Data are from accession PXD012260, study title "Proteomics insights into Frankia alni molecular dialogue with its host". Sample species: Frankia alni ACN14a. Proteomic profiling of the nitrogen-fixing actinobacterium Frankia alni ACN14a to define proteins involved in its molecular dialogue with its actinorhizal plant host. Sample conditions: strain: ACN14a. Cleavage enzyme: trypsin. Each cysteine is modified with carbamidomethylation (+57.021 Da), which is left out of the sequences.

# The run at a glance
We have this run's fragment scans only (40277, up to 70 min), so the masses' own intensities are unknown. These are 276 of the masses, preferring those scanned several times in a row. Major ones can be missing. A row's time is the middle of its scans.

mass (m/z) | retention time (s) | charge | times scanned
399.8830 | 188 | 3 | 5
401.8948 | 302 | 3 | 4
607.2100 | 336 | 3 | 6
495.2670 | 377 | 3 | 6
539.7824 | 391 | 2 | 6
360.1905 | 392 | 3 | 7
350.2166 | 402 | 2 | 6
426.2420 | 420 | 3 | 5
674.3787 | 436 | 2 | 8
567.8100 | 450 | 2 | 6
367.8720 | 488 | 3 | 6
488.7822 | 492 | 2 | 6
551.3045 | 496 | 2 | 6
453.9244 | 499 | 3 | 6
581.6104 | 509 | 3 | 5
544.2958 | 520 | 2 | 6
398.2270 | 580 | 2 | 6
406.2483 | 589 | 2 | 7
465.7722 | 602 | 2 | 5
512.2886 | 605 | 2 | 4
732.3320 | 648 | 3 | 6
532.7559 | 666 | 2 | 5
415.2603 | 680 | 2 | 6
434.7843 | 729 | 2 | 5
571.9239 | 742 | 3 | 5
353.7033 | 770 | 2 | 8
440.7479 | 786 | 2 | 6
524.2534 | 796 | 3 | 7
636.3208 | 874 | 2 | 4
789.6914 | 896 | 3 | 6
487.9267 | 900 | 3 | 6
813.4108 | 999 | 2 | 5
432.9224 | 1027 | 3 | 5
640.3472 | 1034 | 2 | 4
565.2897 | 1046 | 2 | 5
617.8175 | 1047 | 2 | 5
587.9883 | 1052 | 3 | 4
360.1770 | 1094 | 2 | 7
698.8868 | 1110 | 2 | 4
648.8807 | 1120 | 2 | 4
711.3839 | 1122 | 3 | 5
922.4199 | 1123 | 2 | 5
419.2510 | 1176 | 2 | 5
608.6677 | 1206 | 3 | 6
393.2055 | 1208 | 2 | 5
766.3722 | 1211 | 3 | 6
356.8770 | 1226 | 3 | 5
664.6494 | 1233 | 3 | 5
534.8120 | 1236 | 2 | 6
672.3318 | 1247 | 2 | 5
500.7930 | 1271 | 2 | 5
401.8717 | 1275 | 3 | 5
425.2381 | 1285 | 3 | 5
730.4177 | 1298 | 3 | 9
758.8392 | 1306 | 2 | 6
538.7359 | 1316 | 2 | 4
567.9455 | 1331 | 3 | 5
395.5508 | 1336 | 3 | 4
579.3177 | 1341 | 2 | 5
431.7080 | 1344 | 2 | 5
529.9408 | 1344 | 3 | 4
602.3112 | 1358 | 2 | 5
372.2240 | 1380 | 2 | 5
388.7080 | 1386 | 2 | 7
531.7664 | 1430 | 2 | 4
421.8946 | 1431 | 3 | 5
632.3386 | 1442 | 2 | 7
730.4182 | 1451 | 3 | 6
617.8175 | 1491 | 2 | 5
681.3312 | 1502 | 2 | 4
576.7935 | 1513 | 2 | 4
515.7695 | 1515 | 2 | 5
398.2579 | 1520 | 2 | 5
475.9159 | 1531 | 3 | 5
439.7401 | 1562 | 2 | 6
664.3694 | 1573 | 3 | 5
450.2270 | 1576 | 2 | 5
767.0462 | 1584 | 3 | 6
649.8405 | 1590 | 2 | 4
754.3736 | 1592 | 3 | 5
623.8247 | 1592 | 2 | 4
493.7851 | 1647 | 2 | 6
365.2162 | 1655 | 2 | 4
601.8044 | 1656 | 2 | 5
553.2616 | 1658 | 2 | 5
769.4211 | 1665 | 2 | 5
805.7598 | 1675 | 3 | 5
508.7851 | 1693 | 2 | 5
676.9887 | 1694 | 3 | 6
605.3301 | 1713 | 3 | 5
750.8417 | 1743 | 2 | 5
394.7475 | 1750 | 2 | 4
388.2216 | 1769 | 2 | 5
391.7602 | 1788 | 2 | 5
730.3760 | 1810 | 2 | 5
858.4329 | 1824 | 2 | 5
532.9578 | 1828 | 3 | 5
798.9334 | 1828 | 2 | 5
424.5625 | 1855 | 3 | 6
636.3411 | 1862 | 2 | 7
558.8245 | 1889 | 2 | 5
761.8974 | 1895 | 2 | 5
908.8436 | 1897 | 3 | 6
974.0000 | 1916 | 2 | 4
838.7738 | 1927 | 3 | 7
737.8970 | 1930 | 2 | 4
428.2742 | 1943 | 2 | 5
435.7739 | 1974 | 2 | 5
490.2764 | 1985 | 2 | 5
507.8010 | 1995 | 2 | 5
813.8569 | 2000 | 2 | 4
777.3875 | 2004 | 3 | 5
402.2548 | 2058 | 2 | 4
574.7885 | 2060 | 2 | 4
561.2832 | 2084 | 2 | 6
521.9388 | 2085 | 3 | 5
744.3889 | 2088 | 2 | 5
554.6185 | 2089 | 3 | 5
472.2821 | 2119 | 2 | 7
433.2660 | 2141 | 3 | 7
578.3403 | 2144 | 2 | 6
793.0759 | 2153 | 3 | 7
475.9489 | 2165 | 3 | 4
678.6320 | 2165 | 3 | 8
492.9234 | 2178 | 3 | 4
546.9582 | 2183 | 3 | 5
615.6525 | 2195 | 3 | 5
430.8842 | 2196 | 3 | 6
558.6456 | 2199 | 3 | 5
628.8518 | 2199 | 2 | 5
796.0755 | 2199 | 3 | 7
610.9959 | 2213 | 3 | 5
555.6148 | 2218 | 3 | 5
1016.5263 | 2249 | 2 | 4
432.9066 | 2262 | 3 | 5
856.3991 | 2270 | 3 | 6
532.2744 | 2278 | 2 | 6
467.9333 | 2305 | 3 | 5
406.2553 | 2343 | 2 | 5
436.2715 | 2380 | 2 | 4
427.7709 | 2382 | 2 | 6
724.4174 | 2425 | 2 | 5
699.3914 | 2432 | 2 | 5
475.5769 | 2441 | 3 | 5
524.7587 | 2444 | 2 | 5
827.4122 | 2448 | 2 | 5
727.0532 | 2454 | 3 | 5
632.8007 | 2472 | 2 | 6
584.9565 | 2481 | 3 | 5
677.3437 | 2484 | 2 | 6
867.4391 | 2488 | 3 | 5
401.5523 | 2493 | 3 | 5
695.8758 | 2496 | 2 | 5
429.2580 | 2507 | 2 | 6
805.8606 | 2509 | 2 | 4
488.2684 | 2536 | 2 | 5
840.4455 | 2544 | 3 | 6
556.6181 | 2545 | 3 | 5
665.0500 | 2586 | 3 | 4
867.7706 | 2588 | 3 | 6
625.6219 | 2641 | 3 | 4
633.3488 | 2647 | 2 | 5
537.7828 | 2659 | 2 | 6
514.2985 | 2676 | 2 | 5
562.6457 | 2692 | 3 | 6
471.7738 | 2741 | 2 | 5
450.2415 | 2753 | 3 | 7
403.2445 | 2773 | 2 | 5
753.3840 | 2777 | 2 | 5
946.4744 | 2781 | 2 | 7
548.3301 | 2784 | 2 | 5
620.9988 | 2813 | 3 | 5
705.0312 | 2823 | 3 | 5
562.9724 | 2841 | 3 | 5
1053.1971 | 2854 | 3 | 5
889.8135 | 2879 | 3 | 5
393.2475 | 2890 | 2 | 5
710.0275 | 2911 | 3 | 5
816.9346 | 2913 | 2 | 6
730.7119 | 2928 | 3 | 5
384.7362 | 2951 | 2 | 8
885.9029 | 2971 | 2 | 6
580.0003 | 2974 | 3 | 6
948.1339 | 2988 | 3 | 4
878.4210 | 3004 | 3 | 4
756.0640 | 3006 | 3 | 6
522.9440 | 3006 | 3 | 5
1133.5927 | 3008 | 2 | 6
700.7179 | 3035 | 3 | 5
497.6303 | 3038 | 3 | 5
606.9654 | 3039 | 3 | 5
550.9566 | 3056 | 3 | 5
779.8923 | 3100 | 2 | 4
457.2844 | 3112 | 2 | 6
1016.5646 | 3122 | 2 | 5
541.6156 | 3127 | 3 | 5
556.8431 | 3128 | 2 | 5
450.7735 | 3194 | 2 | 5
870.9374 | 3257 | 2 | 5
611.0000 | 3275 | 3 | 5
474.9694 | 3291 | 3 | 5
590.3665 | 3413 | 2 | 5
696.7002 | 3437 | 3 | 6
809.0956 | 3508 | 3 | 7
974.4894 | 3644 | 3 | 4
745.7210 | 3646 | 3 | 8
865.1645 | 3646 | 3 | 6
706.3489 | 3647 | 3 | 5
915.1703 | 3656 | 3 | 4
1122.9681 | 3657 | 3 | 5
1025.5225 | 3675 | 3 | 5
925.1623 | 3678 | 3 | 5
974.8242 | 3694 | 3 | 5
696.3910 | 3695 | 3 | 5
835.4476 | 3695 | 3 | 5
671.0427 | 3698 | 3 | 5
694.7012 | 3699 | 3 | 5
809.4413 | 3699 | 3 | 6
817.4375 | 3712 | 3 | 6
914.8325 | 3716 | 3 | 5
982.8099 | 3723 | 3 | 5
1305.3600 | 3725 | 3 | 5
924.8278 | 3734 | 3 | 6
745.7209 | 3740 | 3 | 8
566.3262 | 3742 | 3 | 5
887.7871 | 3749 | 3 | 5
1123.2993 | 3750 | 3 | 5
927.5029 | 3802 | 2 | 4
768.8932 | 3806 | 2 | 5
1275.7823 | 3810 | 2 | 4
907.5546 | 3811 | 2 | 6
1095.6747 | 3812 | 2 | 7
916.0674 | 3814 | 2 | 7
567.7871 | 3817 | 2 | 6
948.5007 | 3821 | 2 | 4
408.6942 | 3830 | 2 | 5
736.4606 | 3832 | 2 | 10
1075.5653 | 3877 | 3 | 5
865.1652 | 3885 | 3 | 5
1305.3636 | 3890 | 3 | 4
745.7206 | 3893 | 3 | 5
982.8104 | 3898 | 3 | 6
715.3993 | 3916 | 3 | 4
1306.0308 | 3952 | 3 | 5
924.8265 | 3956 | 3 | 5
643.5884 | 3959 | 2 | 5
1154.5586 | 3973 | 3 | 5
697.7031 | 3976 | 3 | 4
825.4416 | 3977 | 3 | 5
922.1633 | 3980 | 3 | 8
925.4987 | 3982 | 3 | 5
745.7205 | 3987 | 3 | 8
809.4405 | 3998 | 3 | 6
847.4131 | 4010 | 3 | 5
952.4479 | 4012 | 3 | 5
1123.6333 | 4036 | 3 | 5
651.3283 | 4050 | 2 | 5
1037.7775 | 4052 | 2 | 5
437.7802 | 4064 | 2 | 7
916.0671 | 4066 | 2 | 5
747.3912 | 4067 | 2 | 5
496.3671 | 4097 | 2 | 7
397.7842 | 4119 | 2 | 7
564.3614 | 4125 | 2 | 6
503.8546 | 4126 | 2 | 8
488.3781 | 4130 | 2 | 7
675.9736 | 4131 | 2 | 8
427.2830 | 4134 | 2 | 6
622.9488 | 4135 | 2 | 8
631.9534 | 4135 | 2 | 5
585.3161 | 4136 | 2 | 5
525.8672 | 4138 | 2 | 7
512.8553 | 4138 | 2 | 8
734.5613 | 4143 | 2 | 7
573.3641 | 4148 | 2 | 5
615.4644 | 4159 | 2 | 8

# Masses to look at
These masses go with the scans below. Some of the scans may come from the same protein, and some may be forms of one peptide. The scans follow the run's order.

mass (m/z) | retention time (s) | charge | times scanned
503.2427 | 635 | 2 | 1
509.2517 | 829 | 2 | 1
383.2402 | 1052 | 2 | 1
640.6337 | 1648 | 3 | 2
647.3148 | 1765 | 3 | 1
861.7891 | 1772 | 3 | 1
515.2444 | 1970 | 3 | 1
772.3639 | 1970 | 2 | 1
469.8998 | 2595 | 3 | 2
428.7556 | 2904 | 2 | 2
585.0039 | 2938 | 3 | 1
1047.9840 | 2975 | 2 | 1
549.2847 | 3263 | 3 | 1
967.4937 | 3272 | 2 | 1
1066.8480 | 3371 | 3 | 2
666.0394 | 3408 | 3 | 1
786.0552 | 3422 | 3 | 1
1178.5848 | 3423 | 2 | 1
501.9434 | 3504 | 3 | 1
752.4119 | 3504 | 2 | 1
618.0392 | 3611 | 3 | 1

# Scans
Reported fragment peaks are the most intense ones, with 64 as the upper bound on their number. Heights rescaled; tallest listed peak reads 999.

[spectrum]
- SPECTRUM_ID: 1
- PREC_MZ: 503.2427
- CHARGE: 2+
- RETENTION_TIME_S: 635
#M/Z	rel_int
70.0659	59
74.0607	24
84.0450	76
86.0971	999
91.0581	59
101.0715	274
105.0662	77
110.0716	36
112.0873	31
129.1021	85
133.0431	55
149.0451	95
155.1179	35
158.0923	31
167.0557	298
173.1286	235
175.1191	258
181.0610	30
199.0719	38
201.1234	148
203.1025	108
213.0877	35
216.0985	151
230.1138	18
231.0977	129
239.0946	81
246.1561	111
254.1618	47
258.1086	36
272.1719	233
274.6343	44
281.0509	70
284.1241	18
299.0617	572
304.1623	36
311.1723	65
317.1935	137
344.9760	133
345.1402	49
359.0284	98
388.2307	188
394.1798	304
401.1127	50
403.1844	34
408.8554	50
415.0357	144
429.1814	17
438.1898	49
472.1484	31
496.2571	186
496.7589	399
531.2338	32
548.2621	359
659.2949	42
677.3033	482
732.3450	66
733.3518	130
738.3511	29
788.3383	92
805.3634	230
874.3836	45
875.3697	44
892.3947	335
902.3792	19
First choice: ISQECAAAR
P(correct): 99%
Source protein: Esterase (FRAAL2468, Q0RMX9)
Peak identities:
84.0450 → E-H2O immonium
86.0971 → L/I immonium
101.0715 → Q immonium
112.0873 → R-NH3 immonium
133.0431 → C(cam) immonium
158.0923 → y1-NH3
173.1286 → a2
175.1191 → y1
201.1234 → b2
216.0985 → int(SQ)
230.1138 → int(QE-CO)
246.1561 → y2
258.1086 → int(QE)
274.6343 → y5 2+
311.1723 → b3-H2O
317.1935 → y3
345.1402 → int(SQE)
388.2307 → y4
394.1798 → y7-H2O 2+
403.1844 → y7 2+
438.1898 → y8-NH3 2+
531.2338 → y5-NH3
548.2621 → y5
659.2949 → y6-H2O
677.3033 → y6
788.3383 → y7-NH3
805.3634 → y7
874.3836 → y8-H2O
875.3697 → y8-NH3
892.3947 → y8

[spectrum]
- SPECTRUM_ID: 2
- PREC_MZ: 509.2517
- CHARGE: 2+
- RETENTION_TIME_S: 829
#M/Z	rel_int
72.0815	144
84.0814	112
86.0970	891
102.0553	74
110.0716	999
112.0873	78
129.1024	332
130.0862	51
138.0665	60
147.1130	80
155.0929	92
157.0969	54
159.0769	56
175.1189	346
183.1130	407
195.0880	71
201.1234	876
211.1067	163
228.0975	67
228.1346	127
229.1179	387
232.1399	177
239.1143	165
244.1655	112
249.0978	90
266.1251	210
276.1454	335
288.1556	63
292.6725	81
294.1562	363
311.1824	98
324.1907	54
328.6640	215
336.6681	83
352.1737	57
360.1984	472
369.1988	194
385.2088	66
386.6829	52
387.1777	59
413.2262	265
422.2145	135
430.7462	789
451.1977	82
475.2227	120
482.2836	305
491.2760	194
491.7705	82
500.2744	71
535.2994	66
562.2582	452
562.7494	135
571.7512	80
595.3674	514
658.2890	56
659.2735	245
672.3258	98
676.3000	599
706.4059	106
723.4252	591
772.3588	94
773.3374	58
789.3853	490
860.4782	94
First choice: EVLNSDGQR
P(correct): 99%
Source protein: 1,4-alpha-glucan branching enzyme GlgB (glgB, Q0RDE2)
Peak identities:
72.0815 → V immonium
86.0970 → L/I immonium
102.0553 → a1
112.0873 → R-NH3 immonium
175.1189 → y1
201.1234 → a2
211.1067 → b2-H2O
229.1179 → b2
324.1907 → b3-H2O
360.1984 → y3
386.6829 → y7-NH3 2+
475.2227 → y4
562.2582 → y5
658.2890 → y6-H2O
659.2735 → y6-NH3
676.3000 → y6
772.3588 → y7-NH3
789.3853 → y7
Further peaks fit a co-eluting peptide: GVHQLLHGR [z=2] - b2 157.0969, y2 232.1399, b3 294.1562, y3 369.1988, b4 422.2145, y4 482.2836, b5 535.2994, y5 595.3674, y6 723.4252, y7 860.4782

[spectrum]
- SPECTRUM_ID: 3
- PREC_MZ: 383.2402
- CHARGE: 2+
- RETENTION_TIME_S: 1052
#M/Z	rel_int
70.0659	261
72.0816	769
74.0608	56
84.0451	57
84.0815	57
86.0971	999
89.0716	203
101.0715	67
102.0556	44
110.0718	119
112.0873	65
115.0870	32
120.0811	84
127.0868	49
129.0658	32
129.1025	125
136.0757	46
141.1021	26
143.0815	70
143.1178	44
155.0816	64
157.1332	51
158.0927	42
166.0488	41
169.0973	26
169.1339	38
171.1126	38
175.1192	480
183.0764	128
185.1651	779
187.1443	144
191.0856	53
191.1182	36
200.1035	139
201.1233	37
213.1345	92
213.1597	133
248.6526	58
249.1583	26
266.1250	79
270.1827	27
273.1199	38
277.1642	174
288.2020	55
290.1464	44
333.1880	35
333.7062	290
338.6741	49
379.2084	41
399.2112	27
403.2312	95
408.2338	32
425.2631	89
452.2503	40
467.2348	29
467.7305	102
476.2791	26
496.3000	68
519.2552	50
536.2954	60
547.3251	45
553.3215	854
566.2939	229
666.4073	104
First choice: VLGAHLR
P(correct): 99%
Source protein: 1,4-alpha-glucan branching enzyme GlgB (glgB, Q0RDE2)
Peak identities:
72.0816 → V immonium
86.0971 → L/I immonium
101.0715 → int(GA-CO)
110.0718 → H immonium
112.0873 → R-NH3 immonium
129.0658 → int(GA)
143.1178 → int(LG-CO)
158.0927 → y1-NH3
171.1126 → int(LG)
175.1192 → y1
185.1651 → a2
213.1597 → b2
248.6526 → y4 2+
266.1250 → int(GAH)
270.1827 → b3
277.1642 → y5 2+
288.2020 → y2
333.7062 → y6 2+
379.2084 → int(LGAH)
408.2338 → y3-NH3
425.2631 → y3
496.3000 → y4
536.2954 → y5-NH3
553.3215 → y5
666.4073 → y6

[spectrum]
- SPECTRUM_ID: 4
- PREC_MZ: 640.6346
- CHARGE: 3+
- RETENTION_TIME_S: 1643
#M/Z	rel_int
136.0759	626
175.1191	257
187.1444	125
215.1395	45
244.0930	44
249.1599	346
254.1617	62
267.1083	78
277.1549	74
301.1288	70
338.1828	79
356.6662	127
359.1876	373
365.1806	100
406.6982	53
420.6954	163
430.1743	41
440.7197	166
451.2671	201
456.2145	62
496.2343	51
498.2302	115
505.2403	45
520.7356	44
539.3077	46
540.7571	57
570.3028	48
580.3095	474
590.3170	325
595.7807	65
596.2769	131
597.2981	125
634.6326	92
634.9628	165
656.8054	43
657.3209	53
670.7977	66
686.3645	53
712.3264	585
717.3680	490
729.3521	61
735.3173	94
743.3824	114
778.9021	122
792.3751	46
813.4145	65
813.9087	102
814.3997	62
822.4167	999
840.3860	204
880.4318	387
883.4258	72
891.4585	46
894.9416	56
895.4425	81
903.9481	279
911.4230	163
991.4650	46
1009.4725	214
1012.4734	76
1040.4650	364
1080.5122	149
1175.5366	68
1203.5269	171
First choice: no peptide assigned

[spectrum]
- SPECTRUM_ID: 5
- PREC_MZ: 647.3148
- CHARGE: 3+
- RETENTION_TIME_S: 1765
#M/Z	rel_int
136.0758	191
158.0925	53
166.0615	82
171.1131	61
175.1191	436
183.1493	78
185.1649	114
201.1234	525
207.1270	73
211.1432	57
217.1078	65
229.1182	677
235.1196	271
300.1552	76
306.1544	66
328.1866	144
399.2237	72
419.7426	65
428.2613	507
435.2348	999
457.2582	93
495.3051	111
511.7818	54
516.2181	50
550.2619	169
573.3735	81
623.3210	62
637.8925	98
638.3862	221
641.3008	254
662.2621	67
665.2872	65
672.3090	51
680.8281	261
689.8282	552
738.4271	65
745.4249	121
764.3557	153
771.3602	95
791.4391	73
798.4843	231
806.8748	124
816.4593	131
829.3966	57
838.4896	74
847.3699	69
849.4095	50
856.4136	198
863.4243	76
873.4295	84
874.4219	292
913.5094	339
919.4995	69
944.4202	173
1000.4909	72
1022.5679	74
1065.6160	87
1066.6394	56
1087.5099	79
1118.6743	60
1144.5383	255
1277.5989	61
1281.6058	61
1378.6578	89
First choice: VEVAYPHGSHVVDDPYR
P(correct): 99%
Source protein: 1,4-alpha-glucan branching enzyme GlgB (glgB, Q0RDE2)
Peak identities:
136.0758 → Y immonium
158.0925 → y1-NH3
171.1131 → int(VA)
175.1191 → y1
201.1234 → a2
229.1182 → b2
235.1196 → int(PH)
300.1552 → int(EVA)
328.1866 → b3
399.2237 → b4
435.2348 → y3
550.2619 → y4
641.3008 → y11 2+
665.2872 → y5
680.8281 → y12-H2O 2+
689.8282 → y12 2+
764.3557 → y6
771.3602 → y13 2+
806.8748 → y14 2+
856.4136 → y15 2+
863.4243 → y7
1000.4909 → y8
1087.5099 → y9
1144.5383 → y10
1281.6058 → y11
1378.6578 → y12

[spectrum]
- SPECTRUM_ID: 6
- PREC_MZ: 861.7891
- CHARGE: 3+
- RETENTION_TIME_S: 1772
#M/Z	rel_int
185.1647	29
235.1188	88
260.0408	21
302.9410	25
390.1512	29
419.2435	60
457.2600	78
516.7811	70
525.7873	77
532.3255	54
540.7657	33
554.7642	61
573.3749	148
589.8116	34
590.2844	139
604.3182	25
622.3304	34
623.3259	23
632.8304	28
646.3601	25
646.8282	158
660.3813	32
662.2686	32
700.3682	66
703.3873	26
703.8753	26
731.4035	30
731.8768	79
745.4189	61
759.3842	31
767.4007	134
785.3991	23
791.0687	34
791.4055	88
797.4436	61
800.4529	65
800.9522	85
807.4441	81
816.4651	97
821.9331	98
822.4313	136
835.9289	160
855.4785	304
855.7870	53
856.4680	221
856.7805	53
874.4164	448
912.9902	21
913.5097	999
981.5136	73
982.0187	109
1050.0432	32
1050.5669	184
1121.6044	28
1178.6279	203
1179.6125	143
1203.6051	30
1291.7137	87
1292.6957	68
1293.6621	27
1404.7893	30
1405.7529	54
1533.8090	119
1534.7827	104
First choice: LVNGTHHDPHALLGAHPAGDVTVVR
P(correct): 99%
Source protein: 1,4-alpha-glucan branching enzyme GlgB (glgB, Q0RDE2)
Peak identities:
185.1647 → a2
235.1188 → int(PH)
390.1512 → int(HHD)
457.2600 → y9 2+
516.7811 → y10-H2O 2+
525.7873 → y10 2+
532.3255 → int(PHALL)
554.7642 → b10 2+
573.3749 → y5
589.8116 → y12 2+
590.2844 → b11 2+
604.3182 → b6-H2O
622.3304 → b6
646.3601 → y13 2+
646.8282 → b12 2+
731.8768 → b14 2+
745.4189 → y7
759.3842 → b7
767.4007 → b15 2+
791.0687 → y23 3+
791.4055 → y23 3+ iso1
816.4651 → y8
835.9289 → b16 2+
855.4785 → y17 2+
855.7870 → prec-H2O 3+
874.4164 → b8
912.9902 → y18 2+
913.5097 → y9
981.5136 → y19 2+
982.0187 → y19 2+ iso1
1050.0432 → y20 2+
1050.5669 → y10
1121.6044 → y11
1178.6279 → y12
1291.7137 → y13
1404.7893 → y14
1405.7529 → b13
1533.8090 → b15

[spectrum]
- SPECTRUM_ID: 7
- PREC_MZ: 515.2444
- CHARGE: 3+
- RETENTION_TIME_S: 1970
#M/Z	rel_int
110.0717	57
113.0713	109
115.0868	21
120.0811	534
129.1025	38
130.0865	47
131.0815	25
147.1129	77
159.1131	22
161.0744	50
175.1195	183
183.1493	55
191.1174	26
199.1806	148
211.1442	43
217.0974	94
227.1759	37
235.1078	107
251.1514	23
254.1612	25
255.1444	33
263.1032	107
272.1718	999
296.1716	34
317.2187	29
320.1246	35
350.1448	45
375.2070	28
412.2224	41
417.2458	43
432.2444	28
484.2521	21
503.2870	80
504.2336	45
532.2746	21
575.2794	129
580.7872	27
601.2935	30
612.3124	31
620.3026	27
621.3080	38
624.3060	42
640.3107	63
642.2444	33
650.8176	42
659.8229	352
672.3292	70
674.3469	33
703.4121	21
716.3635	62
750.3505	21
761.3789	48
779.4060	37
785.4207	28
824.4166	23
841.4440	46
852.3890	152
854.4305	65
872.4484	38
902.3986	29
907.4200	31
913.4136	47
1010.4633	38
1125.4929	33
First choice: FDGTPLYEHPDPR
P(correct): 99%
Source protein: 1,4-alpha-glucan branching enzyme GlgB (glgB, Q0RDE2)
Peak identities:
110.0717 → H immonium
120.0811 → F immonium
175.1195 → y1
183.1493 → int(PL-CO)
211.1442 → int(PL)
235.1078 → a2
254.1612 → y2-H2O
255.1444 → y2-NH3
263.1032 → b2
272.1718 → y2
320.1246 → b3
350.1448 → int(HPD)
484.2521 → y4
621.3080 → y5
640.3107 → int(PLYEH)
750.3505 → y6
913.4136 → y7

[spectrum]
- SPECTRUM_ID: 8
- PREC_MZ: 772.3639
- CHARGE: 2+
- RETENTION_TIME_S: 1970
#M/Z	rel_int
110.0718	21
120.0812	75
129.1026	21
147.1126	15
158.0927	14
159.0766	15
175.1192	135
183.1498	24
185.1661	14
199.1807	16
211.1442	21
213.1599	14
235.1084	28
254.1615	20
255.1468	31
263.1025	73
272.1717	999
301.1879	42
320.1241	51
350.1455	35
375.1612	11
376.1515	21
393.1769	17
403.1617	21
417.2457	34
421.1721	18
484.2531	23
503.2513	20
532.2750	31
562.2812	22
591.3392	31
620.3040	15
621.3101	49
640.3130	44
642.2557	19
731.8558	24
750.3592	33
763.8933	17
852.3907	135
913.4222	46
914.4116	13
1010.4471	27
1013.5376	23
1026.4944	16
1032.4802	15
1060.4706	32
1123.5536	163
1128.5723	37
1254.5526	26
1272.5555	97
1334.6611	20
Same neutral mass as scan 7, in a different charge state and at about the same time. Shared peaks include scan 7's b2, b3, y1, y2, y4, y5, y6 and y7.
First choice: FDGTPLYEHPDPR
P(correct): 99%
Source protein: 1,4-alpha-glucan branching enzyme GlgB (glgB, Q0RDE2)
Peak identities:
110.0718 → H immonium
120.0812 → F immonium
158.0927 → y1-NH3
159.0766 → int(GT)
175.1192 → y1
183.1498 → int(PL-CO)
211.1442 → int(PL)
235.1084 → a2
254.1615 → y2-H2O
255.1468 → y2-NH3
263.1025 → b2
272.1717 → y2
320.1241 → b3
350.1455 → int(HPD)
393.1769 → a4
403.1617 → b4-H2O
421.1721 → b4
484.2531 → y4
503.2513 → int(PLYE)
562.2812 → y9 2+
621.3101 → y5
640.3130 → int(PLYEH)
750.3592 → y6
913.4222 → y7
1026.4944 → y8
1032.4802 → a9
1060.4706 → b9
1123.5536 → y9
1254.5526 → b11-H2O
1272.5555 → b11

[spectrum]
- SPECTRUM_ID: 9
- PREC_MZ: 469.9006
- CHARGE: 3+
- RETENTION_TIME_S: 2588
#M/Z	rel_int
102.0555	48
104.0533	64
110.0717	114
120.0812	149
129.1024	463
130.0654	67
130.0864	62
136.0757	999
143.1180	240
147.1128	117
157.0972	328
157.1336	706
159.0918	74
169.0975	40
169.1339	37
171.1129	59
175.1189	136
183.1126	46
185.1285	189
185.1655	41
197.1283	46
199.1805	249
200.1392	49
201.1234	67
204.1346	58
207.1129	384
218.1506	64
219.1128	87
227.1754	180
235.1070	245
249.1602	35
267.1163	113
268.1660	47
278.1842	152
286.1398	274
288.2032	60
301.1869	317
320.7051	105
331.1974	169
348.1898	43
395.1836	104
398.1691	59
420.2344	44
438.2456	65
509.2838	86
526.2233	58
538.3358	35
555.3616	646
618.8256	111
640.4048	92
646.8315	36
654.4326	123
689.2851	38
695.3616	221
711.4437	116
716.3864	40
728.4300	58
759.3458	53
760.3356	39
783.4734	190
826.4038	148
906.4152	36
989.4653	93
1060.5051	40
First choice: ALYAYMWAHPGK
P(correct): 99%
Source protein: 1,4-alpha-glucan branching enzyme GlgB (glgB, Q0RDE2)
Peak identities:
104.0533 → M immonium
110.0717 → H immonium
129.1024 → y1-H2O
130.0864 → y1-NH3
136.0757 → Y immonium
147.1128 → y1
157.1336 → a2
159.0918 → W immonium
185.1285 → b2
204.1346 → y2
301.1869 → y3
348.1898 → b3
395.1836 → int(WAH)
398.1691 → int(YAY)
420.2344 → y4-H2O
438.2456 → y4
509.2838 → y5
526.2233 → int(MWAH)
695.3616 → y6
826.4038 → y7
989.4653 → y8
1060.5051 → y9
Further peaks fit a co-eluting peptide: GVEVPAVLR [z=2] - b2 157.0972, y1 175.1189, b3 286.1398, y2 288.2032, y5 555.3616, y6 654.4326, y7 783.4734

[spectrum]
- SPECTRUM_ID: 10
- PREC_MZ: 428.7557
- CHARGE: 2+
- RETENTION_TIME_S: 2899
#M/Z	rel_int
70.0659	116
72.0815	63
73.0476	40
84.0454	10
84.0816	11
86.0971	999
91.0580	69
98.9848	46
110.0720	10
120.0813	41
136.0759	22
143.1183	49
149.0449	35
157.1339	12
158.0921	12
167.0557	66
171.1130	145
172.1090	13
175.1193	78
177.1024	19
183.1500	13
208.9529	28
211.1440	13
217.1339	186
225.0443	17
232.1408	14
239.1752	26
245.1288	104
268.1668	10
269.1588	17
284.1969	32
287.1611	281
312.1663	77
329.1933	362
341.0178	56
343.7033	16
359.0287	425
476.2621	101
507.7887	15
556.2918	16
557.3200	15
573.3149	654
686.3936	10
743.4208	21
First choice: LGLPFPGR
P(correct): 99%
Source protein: 1,4-alpha-glucan branching enzyme GlgB (glgB, Q0RDE2)
Peak identities:
70.0659 → P immonium
86.0971 → L/I immonium
120.0813 → F immonium
143.1183 → a2
158.0921 → y1-NH3
171.1130 → b2
175.1193 → y1
183.1500 → int(LP-CO)
211.1440 → int(LP)
217.1339 → int(PF-CO)
232.1408 → y2
245.1288 → int(PF)
268.1668 → int(GLP)
284.1969 → b3
287.1611 → y5 2+
312.1663 → y3-NH3
329.1933 → y3
343.7033 → y6 2+
476.2621 → y4
556.2918 → y5-NH3
573.3149 → y5
686.3936 → y6
743.4208 → y7

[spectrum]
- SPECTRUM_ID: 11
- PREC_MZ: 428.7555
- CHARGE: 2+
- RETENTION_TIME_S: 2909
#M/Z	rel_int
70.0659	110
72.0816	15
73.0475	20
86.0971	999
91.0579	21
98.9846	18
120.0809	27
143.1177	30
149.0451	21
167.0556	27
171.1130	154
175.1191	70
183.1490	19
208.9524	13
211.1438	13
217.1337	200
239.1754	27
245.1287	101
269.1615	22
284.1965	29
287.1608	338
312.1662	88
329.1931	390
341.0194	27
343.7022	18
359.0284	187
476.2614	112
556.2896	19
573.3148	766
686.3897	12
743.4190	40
The same precursor as scan 10 and at about the same time. Recurring here: scan 10's b3, y1, y3, y4, y5, y5 2+, y6 2+ and y7.
First choice: LGLPFPGR
P(correct): 99%
Source protein: 1,4-alpha-glucan branching enzyme GlgB (glgB, Q0RDE2)
Peak identities:
70.0659 → P immonium
86.0971 → L/I immonium
120.0809 → F immonium
143.1177 → a2
171.1130 → b2
175.1191 → y1
183.1490 → int(LP-CO)
211.1438 → int(LP)
217.1337 → int(PF-CO)
245.1287 → int(PF)
284.1965 → b3
287.1608 → y5 2+
312.1662 → y3-NH3
329.1931 → y3
343.7022 → y6 2+
476.2614 → y4
556.2896 → y5-NH3
573.3148 → y5
743.4190 → y7

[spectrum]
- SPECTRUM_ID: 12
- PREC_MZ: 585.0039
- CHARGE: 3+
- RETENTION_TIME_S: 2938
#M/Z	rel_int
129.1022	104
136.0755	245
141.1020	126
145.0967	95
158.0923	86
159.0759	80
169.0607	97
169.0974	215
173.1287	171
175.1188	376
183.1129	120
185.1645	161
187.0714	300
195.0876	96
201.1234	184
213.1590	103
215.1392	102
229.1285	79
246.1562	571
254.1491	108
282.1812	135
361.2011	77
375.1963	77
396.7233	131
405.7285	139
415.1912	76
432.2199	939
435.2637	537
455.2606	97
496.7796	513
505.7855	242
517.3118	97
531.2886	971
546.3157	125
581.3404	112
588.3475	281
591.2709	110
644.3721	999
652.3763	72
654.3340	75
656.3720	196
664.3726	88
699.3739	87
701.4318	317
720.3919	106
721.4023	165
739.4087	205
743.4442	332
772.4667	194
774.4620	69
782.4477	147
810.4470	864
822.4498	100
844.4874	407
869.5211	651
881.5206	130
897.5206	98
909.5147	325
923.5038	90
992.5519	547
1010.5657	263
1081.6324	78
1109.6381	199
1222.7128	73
First choice: VLRPDASAVTVLVGEAR
P(correct): 99%
Source protein: 1,4-alpha-glucan branching enzyme GlgB (glgB, Q0RDE2)
Peak identities:
158.0923 → y1-NH3
159.0759 → int(AS)
173.1287 → int(VT-CO)
175.1188 → y1
183.1129 → int(VT-H2O)
185.1645 → a2
187.0714 → int(DA)
201.1234 → int(VT)
213.1590 → b2
229.1285 → y2-NH3
246.1562 → y2
361.2011 → b7-H2O 2+
375.1963 → y3
396.7233 → b8-H2O 2+
405.7285 → b8 2+
415.1912 → y4-NH3
432.2199 → y4
455.2606 → b9 2+
496.7796 → b10-H2O 2+
505.7855 → b10 2+
531.2886 → y5
546.3157 → b11-H2O 2+
581.3404 → b5
644.3721 → y6
652.3763 → b6
721.4023 → b7-H2O
739.4087 → b7
743.4442 → y7
782.4477 → a8
810.4470 → b8
844.4874 → y8
881.5206 → a9
909.5147 → b9
992.5519 → b10-H2O
1010.5657 → b10
1081.6324 → a11
1109.6381 → b11
1222.7128 → b12

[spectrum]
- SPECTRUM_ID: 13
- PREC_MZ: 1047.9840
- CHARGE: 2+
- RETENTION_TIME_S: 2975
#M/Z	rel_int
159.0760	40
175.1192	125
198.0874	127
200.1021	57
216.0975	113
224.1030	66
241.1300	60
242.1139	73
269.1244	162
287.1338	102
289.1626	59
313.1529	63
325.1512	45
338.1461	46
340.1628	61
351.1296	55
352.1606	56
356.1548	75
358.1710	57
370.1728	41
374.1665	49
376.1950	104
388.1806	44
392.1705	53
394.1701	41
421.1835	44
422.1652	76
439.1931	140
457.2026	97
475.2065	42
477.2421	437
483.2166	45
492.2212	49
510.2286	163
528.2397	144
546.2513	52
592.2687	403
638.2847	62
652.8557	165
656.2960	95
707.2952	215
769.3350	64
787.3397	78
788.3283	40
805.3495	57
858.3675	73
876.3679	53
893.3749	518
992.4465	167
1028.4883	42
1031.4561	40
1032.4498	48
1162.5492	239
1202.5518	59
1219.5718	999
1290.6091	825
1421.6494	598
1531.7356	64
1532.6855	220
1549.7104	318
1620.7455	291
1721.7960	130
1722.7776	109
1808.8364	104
First choice: GGTASTAQMAGLGVWDDTSNR
P(correct): 99%
Source protein: Esterase (FRAAL2468, Q0RMX9)
Peak identities:
159.0760 → int(GT)
175.1192 → y1
198.0874 → b3-H2O
200.1021 → int(AQ)
216.0975 → b3
269.1244 → b4-H2O
287.1338 → b4
289.1626 → y2
356.1548 → b5-H2O
374.1665 → b5
376.1950 → y3
388.1806 → int(STAQ)
457.2026 → b6-H2O
477.2421 → y4
528.2397 → b7-H2O
546.2513 → b7
592.2687 → y5
656.2960 → b8-H2O
707.2952 → y6
787.3397 → b9-H2O
788.3283 → b9-NH3
805.3495 → b9
893.3749 → y7
992.4465 → y8
1028.4883 → b12-H2O
1031.4561 → y9-H2O
1032.4498 → y9-NH3
1162.5492 → y10
1202.5518 → y11-NH3
1219.5718 → y11
1290.6091 → y12
1421.6494 → y13
1532.6855 → y14-NH3
1549.7104 → y14
1620.7455 → y15
1721.7960 → y16
1808.8364 → y17

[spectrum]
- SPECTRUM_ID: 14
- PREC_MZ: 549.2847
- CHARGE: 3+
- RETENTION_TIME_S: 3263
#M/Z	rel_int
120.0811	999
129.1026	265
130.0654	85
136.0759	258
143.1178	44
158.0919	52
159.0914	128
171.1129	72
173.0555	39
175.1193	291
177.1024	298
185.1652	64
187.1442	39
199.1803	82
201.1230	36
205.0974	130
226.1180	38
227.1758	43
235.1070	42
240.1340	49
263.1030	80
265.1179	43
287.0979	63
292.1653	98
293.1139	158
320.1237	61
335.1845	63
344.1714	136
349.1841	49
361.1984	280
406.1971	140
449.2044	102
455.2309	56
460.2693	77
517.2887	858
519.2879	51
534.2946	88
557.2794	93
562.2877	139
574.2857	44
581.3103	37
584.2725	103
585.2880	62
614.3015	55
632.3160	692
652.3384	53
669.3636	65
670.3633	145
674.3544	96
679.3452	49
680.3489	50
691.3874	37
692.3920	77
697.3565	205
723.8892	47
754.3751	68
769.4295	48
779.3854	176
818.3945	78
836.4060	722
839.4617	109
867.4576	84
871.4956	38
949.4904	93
First choice: YKYEILGFDGVWR
P(correct): 99%
Source protein: 1,4-alpha-glucan branching enzyme GlgB (glgB, Q0RDE2)
Peak identities:
120.0811 → F immonium
136.0759 → Y immonium
143.1178 → int(LG-CO)
158.0919 → y1-NH3
159.0914 → W immonium
171.1129 → int(LG)
175.1193 → y1
177.1024 → int(GF-CO)
199.1803 → int(IL-CO)
205.0974 → int(GF)
227.1758 → int(IL)
235.1070 → int(FD-CO)
263.1030 → int(FD)
265.1179 → int(YE-CO)
292.1653 → b2
293.1139 → int(YE)
320.1237 → int(GFD)
344.1714 → y2-NH3
349.1841 → b5 2+
361.1984 → y2
406.1971 → int(YEI)
455.2309 → b3
460.2693 → y3
517.2887 → y4
534.2946 → int(KYEI)
584.2725 → b4
614.3015 → y5-H2O
632.3160 → y5
669.3636 → a5
679.3452 → b5-H2O
697.3565 → b5
779.3854 → y6
818.3945 → y7-H2O
836.4060 → y7
839.4617 → a7
867.4576 → b7
949.4904 → y8
Further peaks fit a co-eluting peptide: DGNLVDDFVLSHTGR [z=3] - b2 173.0555, b3 287.0979, y5 557.2794, y6 670.3633, y7 769.4295

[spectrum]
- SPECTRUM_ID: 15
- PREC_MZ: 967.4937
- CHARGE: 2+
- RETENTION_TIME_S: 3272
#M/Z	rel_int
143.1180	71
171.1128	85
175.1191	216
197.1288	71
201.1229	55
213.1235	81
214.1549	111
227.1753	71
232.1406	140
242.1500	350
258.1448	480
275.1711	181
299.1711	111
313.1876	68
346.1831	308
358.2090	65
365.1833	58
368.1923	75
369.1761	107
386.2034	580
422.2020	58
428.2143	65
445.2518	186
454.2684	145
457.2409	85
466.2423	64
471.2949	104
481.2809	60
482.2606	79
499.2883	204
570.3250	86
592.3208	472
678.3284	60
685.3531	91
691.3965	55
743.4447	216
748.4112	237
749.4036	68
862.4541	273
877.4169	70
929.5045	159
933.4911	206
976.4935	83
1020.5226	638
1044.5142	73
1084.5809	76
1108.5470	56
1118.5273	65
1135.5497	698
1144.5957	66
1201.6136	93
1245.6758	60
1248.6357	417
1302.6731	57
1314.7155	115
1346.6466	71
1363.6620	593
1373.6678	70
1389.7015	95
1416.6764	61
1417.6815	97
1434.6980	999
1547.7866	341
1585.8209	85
First choice: SGLQIADLDSANGVFVNGR at M+1
P(correct): 90%
Source protein: ABC transporter ATP-binding protein (FRAAL1581, Q0RQD9)
Peak identities:
143.1180 → int(GL-CO)
171.1128 → int(GL)
175.1191 → y1
214.1549 → int(LQ-CO)
232.1406 → y2
242.1500 → int(LQ)
258.1448 → b3
299.1711 → int(GLQ)
313.1876 → int(QIA)
346.1831 → y3
358.2090 → a4
368.1923 → b4-H2O
369.1761 → b4-NH3
386.2034 → b4
428.2143 → int(QIAD)
445.2518 → y4
471.2949 → a5
481.2809 → b5-H2O
482.2606 → b5-NH3
499.2883 → b5
570.3250 → b6
592.3208 → y5
685.3531 → b7
748.4112 → y7
862.4541 → y8
933.4911 → y9
1020.5226 → y10
1118.5273 → y11-NH3
1135.5497 → y11
1248.6357 → y12
1346.6466 → y13-NH3
1363.6620 → y13
1416.6764 → y14-H2O
1417.6815 → y14-NH3
1434.6980 → y14
1547.7866 → y15

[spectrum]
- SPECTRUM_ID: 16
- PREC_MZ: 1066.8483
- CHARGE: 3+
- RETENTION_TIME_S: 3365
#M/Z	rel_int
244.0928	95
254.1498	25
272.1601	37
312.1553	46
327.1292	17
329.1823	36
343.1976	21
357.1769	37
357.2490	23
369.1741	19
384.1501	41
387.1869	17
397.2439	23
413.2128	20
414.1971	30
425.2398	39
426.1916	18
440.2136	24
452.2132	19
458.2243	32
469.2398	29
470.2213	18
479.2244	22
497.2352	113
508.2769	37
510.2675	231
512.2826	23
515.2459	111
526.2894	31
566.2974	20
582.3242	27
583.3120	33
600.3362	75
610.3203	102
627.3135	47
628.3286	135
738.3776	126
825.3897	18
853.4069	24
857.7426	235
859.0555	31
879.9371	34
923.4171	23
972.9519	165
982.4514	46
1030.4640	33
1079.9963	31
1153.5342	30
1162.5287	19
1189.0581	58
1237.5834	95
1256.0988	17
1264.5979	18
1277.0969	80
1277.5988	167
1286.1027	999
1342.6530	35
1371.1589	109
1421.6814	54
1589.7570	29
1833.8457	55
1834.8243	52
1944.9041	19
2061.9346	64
First choice: AGDLTGLPPAFVDVGSAETFRDEDIDYATR
P(correct): 99%
Source protein: Esterase (FRAAL2468, Q0RMX9)
Peak identities:
244.0928 → b3
254.1498 → int(LTG-H2O)
272.1601 → int(LTG)
329.1823 → a4
357.1769 → b4
387.1869 → int(GDLT)
440.2136 → b5-H2O
458.2243 → b5
497.2352 → b6-H2O
510.2675 → y4
515.2459 → b6
600.3362 → a7
610.3203 → b7-H2O
627.3135 → int(PPAFVD)
628.3286 → b7
738.3776 → y6
853.4069 → y7
923.4171 → y16 2+
972.9519 → y17 2+
982.4514 → y8
1030.4640 → y18 2+
1079.9963 → y19 2+
1153.5342 → y20 2+
1189.0581 → y21 2+
1237.5834 → y22 2+
1277.0969 → y23-H2O 2+
1277.5988 → y23-NH3 2+
1286.1027 → y23 2+
1342.6530 → y24 2+
1371.1589 → y25 2+
1421.6814 → y26 2+
1944.9041 → y17

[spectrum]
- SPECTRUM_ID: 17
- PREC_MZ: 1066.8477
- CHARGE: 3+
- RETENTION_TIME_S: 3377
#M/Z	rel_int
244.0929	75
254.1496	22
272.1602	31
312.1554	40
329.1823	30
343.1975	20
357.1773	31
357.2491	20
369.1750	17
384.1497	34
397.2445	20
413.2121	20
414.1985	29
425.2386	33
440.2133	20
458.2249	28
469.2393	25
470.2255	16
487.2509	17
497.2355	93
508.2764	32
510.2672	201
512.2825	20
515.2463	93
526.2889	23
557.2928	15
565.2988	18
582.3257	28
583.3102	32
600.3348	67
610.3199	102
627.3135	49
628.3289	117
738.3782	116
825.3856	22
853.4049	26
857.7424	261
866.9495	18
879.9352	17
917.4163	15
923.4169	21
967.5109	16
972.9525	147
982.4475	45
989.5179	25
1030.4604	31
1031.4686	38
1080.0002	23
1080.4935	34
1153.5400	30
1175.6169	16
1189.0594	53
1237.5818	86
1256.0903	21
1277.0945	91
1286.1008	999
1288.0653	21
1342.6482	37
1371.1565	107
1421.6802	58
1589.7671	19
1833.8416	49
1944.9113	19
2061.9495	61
The same precursor as scan 16 and at about the same time. The peaks in common include scan 16's y19 2+, y20 2+, y21 2+, y22 2+, y23 2+, y24 2+, y25 2+ and y26 2+.
First choice: AGDLTGLPPAFVDVGSAETFRDEDIDYATR
P(correct): 99%
Source protein: Esterase (FRAAL2468, Q0RMX9)
Peak identities:
244.0929 → b3
254.1496 → int(LTG-H2O)
272.1602 → int(LTG)
329.1823 → a4
357.1773 → b4
440.2133 → b5-H2O
458.2249 → b5
487.2509 → a6
497.2355 → b6-H2O
510.2672 → y4
515.2463 → b6
600.3348 → a7
610.3199 → b7-H2O
627.3135 → int(PPAFVD)
628.3289 → b7
738.3782 → y6
853.4049 → y7
923.4169 → y16 2+
972.9525 → y17 2+
982.4475 → y8
1030.4604 → y18 2+
1080.0002 → y19 2+
1080.4935 → y19 2+ iso1
1153.5400 → y20 2+
1189.0594 → y21 2+
1237.5818 → y22 2+
1277.0945 → y23-H2O 2+
1286.1008 → y23 2+
1342.6482 → y24 2+
1371.1565 → y25 2+
1421.6802 → y26 2+
1944.9113 → y17

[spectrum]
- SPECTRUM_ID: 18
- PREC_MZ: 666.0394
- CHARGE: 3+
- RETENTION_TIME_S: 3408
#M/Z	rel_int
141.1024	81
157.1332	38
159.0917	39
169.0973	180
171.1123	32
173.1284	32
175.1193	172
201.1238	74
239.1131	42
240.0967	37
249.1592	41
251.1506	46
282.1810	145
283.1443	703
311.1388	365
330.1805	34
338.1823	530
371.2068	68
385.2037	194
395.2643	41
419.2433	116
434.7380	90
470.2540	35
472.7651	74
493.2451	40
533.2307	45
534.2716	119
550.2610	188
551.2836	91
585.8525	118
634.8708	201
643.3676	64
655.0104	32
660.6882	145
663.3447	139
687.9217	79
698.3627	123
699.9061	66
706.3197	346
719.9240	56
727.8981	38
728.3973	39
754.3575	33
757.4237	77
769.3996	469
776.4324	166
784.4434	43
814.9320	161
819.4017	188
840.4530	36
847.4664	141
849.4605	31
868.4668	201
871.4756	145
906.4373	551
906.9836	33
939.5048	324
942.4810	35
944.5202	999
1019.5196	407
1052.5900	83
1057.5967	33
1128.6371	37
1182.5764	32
First choice: LHSGGVFAVALPAILPDYR
P(correct): 99%
Source protein: 1,4-alpha-glucan branching enzyme GlgB (glgB, Q0RDE2)
Peak identities:
141.1024 → int(PA-CO)
169.0973 → int(PA)
171.1123 → int(AV)
175.1193 → y1
251.1506 → b2
282.1810 → int(ALP)
338.1823 → b3
385.2037 → b8 2+
395.2643 → int(LPAI)
434.7380 → b9 2+
470.2540 → b10 2+
472.7651 → y8 2+
533.2307 → y4-NH3
550.2610 → y4
663.3447 → y5
698.3627 → b7
769.3996 → b8
776.4324 → y6
847.4664 → y7
868.4668 → b9
939.5048 → b10
944.5202 → y8
1052.5900 → b11
1057.5967 → y9
1128.6371 → y10

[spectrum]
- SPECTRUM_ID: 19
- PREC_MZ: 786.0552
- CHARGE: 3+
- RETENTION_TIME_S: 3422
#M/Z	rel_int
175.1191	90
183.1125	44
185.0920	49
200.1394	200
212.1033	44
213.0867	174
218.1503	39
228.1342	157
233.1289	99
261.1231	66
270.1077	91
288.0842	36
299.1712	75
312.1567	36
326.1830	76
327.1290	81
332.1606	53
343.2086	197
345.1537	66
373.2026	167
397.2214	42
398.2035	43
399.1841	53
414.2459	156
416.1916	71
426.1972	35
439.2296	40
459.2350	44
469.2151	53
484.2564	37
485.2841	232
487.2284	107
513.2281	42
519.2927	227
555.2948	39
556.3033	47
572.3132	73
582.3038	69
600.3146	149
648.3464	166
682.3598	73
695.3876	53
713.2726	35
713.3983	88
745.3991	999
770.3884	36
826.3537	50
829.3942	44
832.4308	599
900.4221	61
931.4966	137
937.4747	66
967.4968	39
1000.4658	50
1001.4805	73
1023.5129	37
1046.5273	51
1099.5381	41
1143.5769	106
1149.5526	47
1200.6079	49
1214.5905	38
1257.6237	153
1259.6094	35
First choice: TGWAALLGDDVGGPDVSPYAAPAR
P(correct): 99%
Source protein: Esterase (FRAAL2468, Q0RMX9)
Peak identities:
175.1191 → y1
185.0920 → int(SP)
212.1033 → int(GGP)
213.0867 → int(PD)
233.1289 → int(PY-CO)
261.1231 → int(PY)
270.1077 → int(GPD)
288.0842 → int(GDD)
312.1567 → int(PDV)
326.1830 → y3-NH3
327.1290 → int(GGPD)
332.1606 → int(PYA)
343.2086 → y3
345.1537 → b3
373.2026 → y7 2+
397.2214 → y4-NH3
399.1841 → int(PDVS)
414.2459 → y4
416.1916 → b4
459.2350 → a5
469.2151 → b5-H2O
485.2841 → y5
487.2284 → b5
582.3038 → b6-H2O
600.3146 → b6
648.3464 → y6
695.3876 → b7-H2O
713.3983 → b7
745.3991 → y7
832.4308 → y8
931.4966 → y9
1000.4658 → b10
1046.5273 → y10
1099.5381 → b11
1143.5769 → y11
1200.6079 → y12
1257.6237 → y13

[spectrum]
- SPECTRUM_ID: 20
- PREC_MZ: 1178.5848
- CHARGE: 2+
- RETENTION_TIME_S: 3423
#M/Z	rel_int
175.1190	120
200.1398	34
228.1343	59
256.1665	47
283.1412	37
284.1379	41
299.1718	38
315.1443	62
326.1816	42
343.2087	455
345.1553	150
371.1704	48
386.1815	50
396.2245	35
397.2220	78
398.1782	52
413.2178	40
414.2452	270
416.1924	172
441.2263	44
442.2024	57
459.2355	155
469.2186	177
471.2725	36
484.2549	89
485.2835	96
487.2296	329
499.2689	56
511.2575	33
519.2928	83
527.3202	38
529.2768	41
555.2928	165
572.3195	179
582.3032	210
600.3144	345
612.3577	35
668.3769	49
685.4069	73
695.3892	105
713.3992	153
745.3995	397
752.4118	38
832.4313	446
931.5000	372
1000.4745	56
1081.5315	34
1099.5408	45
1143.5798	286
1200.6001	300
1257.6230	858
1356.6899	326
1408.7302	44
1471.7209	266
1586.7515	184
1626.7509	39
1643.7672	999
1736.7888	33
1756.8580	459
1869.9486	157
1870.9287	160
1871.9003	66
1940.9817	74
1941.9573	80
Same neutral mass as scan 19, at another charge and at about the same time. Recurring here: scan 19's y4, y5, y7, y8, y9, y11, y12 and y13.
First choice: TGWAALLGDDVGGPDVSPYAAPAR
P(correct): 99%
Source protein: Esterase (FRAAL2468, Q0RMX9)
Peak identities:
175.1190 → y1
256.1665 → int(AAL)
315.1443 → int(GWA)
326.1816 → y3-NH3
343.2087 → y3
345.1553 → b3
386.1815 → int(GWAA)
397.2220 → y4-NH3
398.1782 → b4-H2O
414.2452 → y4
416.1924 → b4
459.2355 → a5
469.2186 → b5-H2O
485.2835 → y5
487.2296 → b5
572.3195 → a6
582.3032 → b6-H2O
600.3144 → b6
685.4069 → a7
695.3892 → b7-H2O
713.3992 → b7
745.3995 → y7
752.4118 → b8-H2O
832.4313 → y8
931.5000 → y9
1000.4745 → b10
1081.5315 → b11-H2O
1099.5408 → b11
1143.5798 → y11
1200.6001 → y12
1257.6230 → y13
1356.6899 → y14
1471.7209 → y15
1586.7515 → y16
1626.7509 → y17-NH3
1643.7672 → y17
1756.8580 → y18
1869.9486 → y19
1940.9817 → y20

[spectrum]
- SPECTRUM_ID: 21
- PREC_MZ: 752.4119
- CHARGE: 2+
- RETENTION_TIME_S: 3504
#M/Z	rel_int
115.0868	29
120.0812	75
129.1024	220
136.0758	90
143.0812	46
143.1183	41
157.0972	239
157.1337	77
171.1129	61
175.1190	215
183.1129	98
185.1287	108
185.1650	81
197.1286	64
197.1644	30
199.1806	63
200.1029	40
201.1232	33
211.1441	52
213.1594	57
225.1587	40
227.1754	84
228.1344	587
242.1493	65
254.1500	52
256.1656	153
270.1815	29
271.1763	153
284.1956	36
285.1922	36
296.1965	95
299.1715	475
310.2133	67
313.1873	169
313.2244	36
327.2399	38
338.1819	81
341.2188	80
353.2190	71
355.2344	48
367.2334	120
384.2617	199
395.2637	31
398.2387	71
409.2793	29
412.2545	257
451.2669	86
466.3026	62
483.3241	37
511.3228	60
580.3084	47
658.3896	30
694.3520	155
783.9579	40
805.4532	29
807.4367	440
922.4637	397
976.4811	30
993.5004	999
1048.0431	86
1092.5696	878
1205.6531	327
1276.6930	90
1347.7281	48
First choice: GVAALVADLNELYR
P(correct): 99%
Source protein: 1,4-alpha-glucan branching enzyme GlgB (glgB, Q0RDE2)
Peak identities:
115.0868 → int(AA-CO)
129.1024 → a2
136.0758 → Y immonium
143.0812 → int(AA)
143.1183 → int(VA-CO)
157.0972 → b2
157.1337 → int(AL-CO)
171.1129 → int(VA)
175.1190 → y1
185.1287 → int(AL)
185.1650 → int(LV-CO)
213.1594 → int(LV)
228.1344 → b3
242.1493 → int(VAA)
256.1656 → int(AAL)
271.1763 → a4
284.1956 → int(ALV)
299.1715 → b4
338.1819 → y2
355.2344 → int(VAAL)
384.2617 → a5
412.2545 → b5
451.2669 → y3
511.3228 → b6
580.3084 → y4
694.3520 → y5
807.4367 → y6
922.4637 → y7
976.4811 → y8-NH3
993.5004 → y8
1092.5696 → y9
1205.6531 → y10
1276.6930 → y11
1347.7281 → y12

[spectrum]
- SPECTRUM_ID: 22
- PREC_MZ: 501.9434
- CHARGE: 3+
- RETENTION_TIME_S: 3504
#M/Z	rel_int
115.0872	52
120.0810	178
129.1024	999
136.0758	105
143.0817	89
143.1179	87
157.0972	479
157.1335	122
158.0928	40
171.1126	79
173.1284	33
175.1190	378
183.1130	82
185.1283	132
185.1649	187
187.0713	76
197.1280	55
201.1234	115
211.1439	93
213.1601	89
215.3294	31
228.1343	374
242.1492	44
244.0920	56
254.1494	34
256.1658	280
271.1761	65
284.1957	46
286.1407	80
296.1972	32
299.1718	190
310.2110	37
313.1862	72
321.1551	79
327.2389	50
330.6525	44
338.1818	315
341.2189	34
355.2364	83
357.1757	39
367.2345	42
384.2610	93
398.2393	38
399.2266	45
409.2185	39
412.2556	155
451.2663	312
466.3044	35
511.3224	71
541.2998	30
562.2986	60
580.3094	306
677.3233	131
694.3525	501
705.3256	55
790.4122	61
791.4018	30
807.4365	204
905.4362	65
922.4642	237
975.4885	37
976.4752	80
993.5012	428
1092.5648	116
Same neutral mass as scan 21, at another charge and at about the same time. Shared peaks include scan 21's y2, y3, y4, y5, y6, y7, y8 and y9.
First choice: GVAALVADLNELYR
P(correct): 99%
Source protein: 1,4-alpha-glucan branching enzyme GlgB (glgB, Q0RDE2)
Peak identities:
115.0872 → int(AA-CO)
129.1024 → a2
136.0758 → Y immonium
143.0817 → int(AA)
143.1179 → int(VA-CO)
157.0972 → b2
157.1335 → int(AL-CO)
158.0928 → y1-NH3
171.1126 → int(VA)
175.1190 → y1
185.1283 → int(AL)
185.1649 → int(LV-CO)
187.0713 → int(AD)
213.1601 → int(LV)
228.1343 → b3
242.1492 → int(VAA)
244.0920 → int(NE)
256.1658 → int(AAL)
271.1761 → a4
284.1957 → int(ALV)
286.1407 → int(VAD)
299.1718 → b4
321.1551 → y2-NH3
338.1818 → y2
355.2364 → int(VAAL)
357.1757 → int(LNE)
384.2610 → a5
399.2266 → int(LVAD)
412.2556 → b5
451.2663 → y3
511.3224 → b6
562.2986 → y4-H2O
580.3094 → y4
677.3233 → y5-NH3
694.3525 → y5
790.4122 → y6-NH3
807.4365 → y6
905.4362 → y7-NH3
922.4642 → y7
975.4885 → y8-H2O
976.4752 → y8-NH3
993.5012 → y8
1092.5648 → y9

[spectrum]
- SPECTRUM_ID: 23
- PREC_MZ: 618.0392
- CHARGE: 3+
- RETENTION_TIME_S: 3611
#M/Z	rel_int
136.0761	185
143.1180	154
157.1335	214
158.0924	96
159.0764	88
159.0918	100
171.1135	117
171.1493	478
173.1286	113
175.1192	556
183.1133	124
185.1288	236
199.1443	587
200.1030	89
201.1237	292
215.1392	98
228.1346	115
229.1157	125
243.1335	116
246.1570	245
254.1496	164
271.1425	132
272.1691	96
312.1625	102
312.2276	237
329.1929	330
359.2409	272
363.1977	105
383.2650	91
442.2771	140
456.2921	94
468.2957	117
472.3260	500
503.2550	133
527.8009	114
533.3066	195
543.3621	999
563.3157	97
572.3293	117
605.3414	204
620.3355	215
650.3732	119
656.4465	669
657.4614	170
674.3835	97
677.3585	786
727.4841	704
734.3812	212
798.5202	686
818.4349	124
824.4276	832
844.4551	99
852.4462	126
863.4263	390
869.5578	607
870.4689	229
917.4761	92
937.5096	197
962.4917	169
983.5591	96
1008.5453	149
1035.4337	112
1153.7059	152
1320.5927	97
First choice: VVLAGTSAGGGLAAAIALLAR
P(correct): 99%
Source protein: Esterase (FRAAL2468, Q0RMX9)
Peak identities:
143.1180 → int(GL-CO)
157.1335 → int(LA-CO)
158.0924 → y1-NH3
159.0764 → int(GT)
171.1135 → int(GL)
171.1493 → a2
175.1192 → y1
185.1288 → int(LA)
199.1443 → b2
228.1346 → int(GGL)
246.1570 → y2
312.2276 → b3
359.2409 → y3
383.2650 → b4
472.3260 → y4
543.3621 → y5
656.4465 → y6
727.4841 → y7
798.5202 → y8
869.5578 → y9
870.4689 → b11
983.5591 → b12
1153.7059 → y13

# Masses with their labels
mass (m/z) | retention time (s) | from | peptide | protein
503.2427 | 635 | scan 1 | ISQECAAAR | Esterase (Q0RMX9)
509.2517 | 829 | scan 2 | EVLNSDGQR | glgB
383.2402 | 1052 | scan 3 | VLGAHLR | glgB
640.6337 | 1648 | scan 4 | unknown | -
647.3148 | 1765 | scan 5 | VEVAYPHGSHVVDDPYR | glgB
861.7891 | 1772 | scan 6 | LVNGTHHDPHALLGAHPAGDVTVVR | glgB
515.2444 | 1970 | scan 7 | FDGTPLYEHPDPR | glgB
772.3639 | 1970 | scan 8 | FDGTPLYEHPDPR | glgB
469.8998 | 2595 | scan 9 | ALYAYMWAHPGK | glgB
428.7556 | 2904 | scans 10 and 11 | LGLPFPGR | glgB
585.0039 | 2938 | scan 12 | VLRPDASAVTVLVGEAR | glgB
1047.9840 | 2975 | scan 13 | GGTASTAQMAGLGVWDDTSNR | Esterase (Q0RMX9)
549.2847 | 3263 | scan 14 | YKYEILGFDGVWR | glgB
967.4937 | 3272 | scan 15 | SGLQIADLDSANGVFVNGR at M+1 | ABC transporter ATP-binding protein (Q0RQD9)
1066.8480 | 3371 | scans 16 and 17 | AGDLTGLPPAFVDVGSAETFRDEDIDYATR | Esterase (Q0RMX9)
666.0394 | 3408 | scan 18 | LHSGGVFAVALPAILPDYR | glgB
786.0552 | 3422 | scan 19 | TGWAALLGDDVGGPDVSPYAAPAR | Esterase (Q0RMX9)
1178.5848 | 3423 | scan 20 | TGWAALLGDDVGGPDVSPYAAPAR | Esterase (Q0RMX9)
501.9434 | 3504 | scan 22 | GVAALVADLNELYR | glgB
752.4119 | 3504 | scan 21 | GVAALVADLNELYR | glgB
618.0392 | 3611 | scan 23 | VVLAGTSAGGGLAAAIALLAR | Esterase (Q0RMX9)

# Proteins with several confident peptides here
- Scans 1, 13, 16, 17, 19, 20 and 23: 5 peptides of Esterase (FRAAL2468, Q0RMX9). These scans cover residues 180-200, 221-295 and 324-332 of its 343 residues.
- Scans 2, 3, 5, 6, 7, 8, 9, 10, 11, 12, 14, 18, 21 and 22: 11 peptides of 1,4-alpha-glucan branching enzyme GlgB (glgB, Q0RDE2). These scans cover residues 97-138, 144-179, 203-209, 272-284, 432-444, 633-644, 677-690, 766-773 and 776-784 of its 836 residues.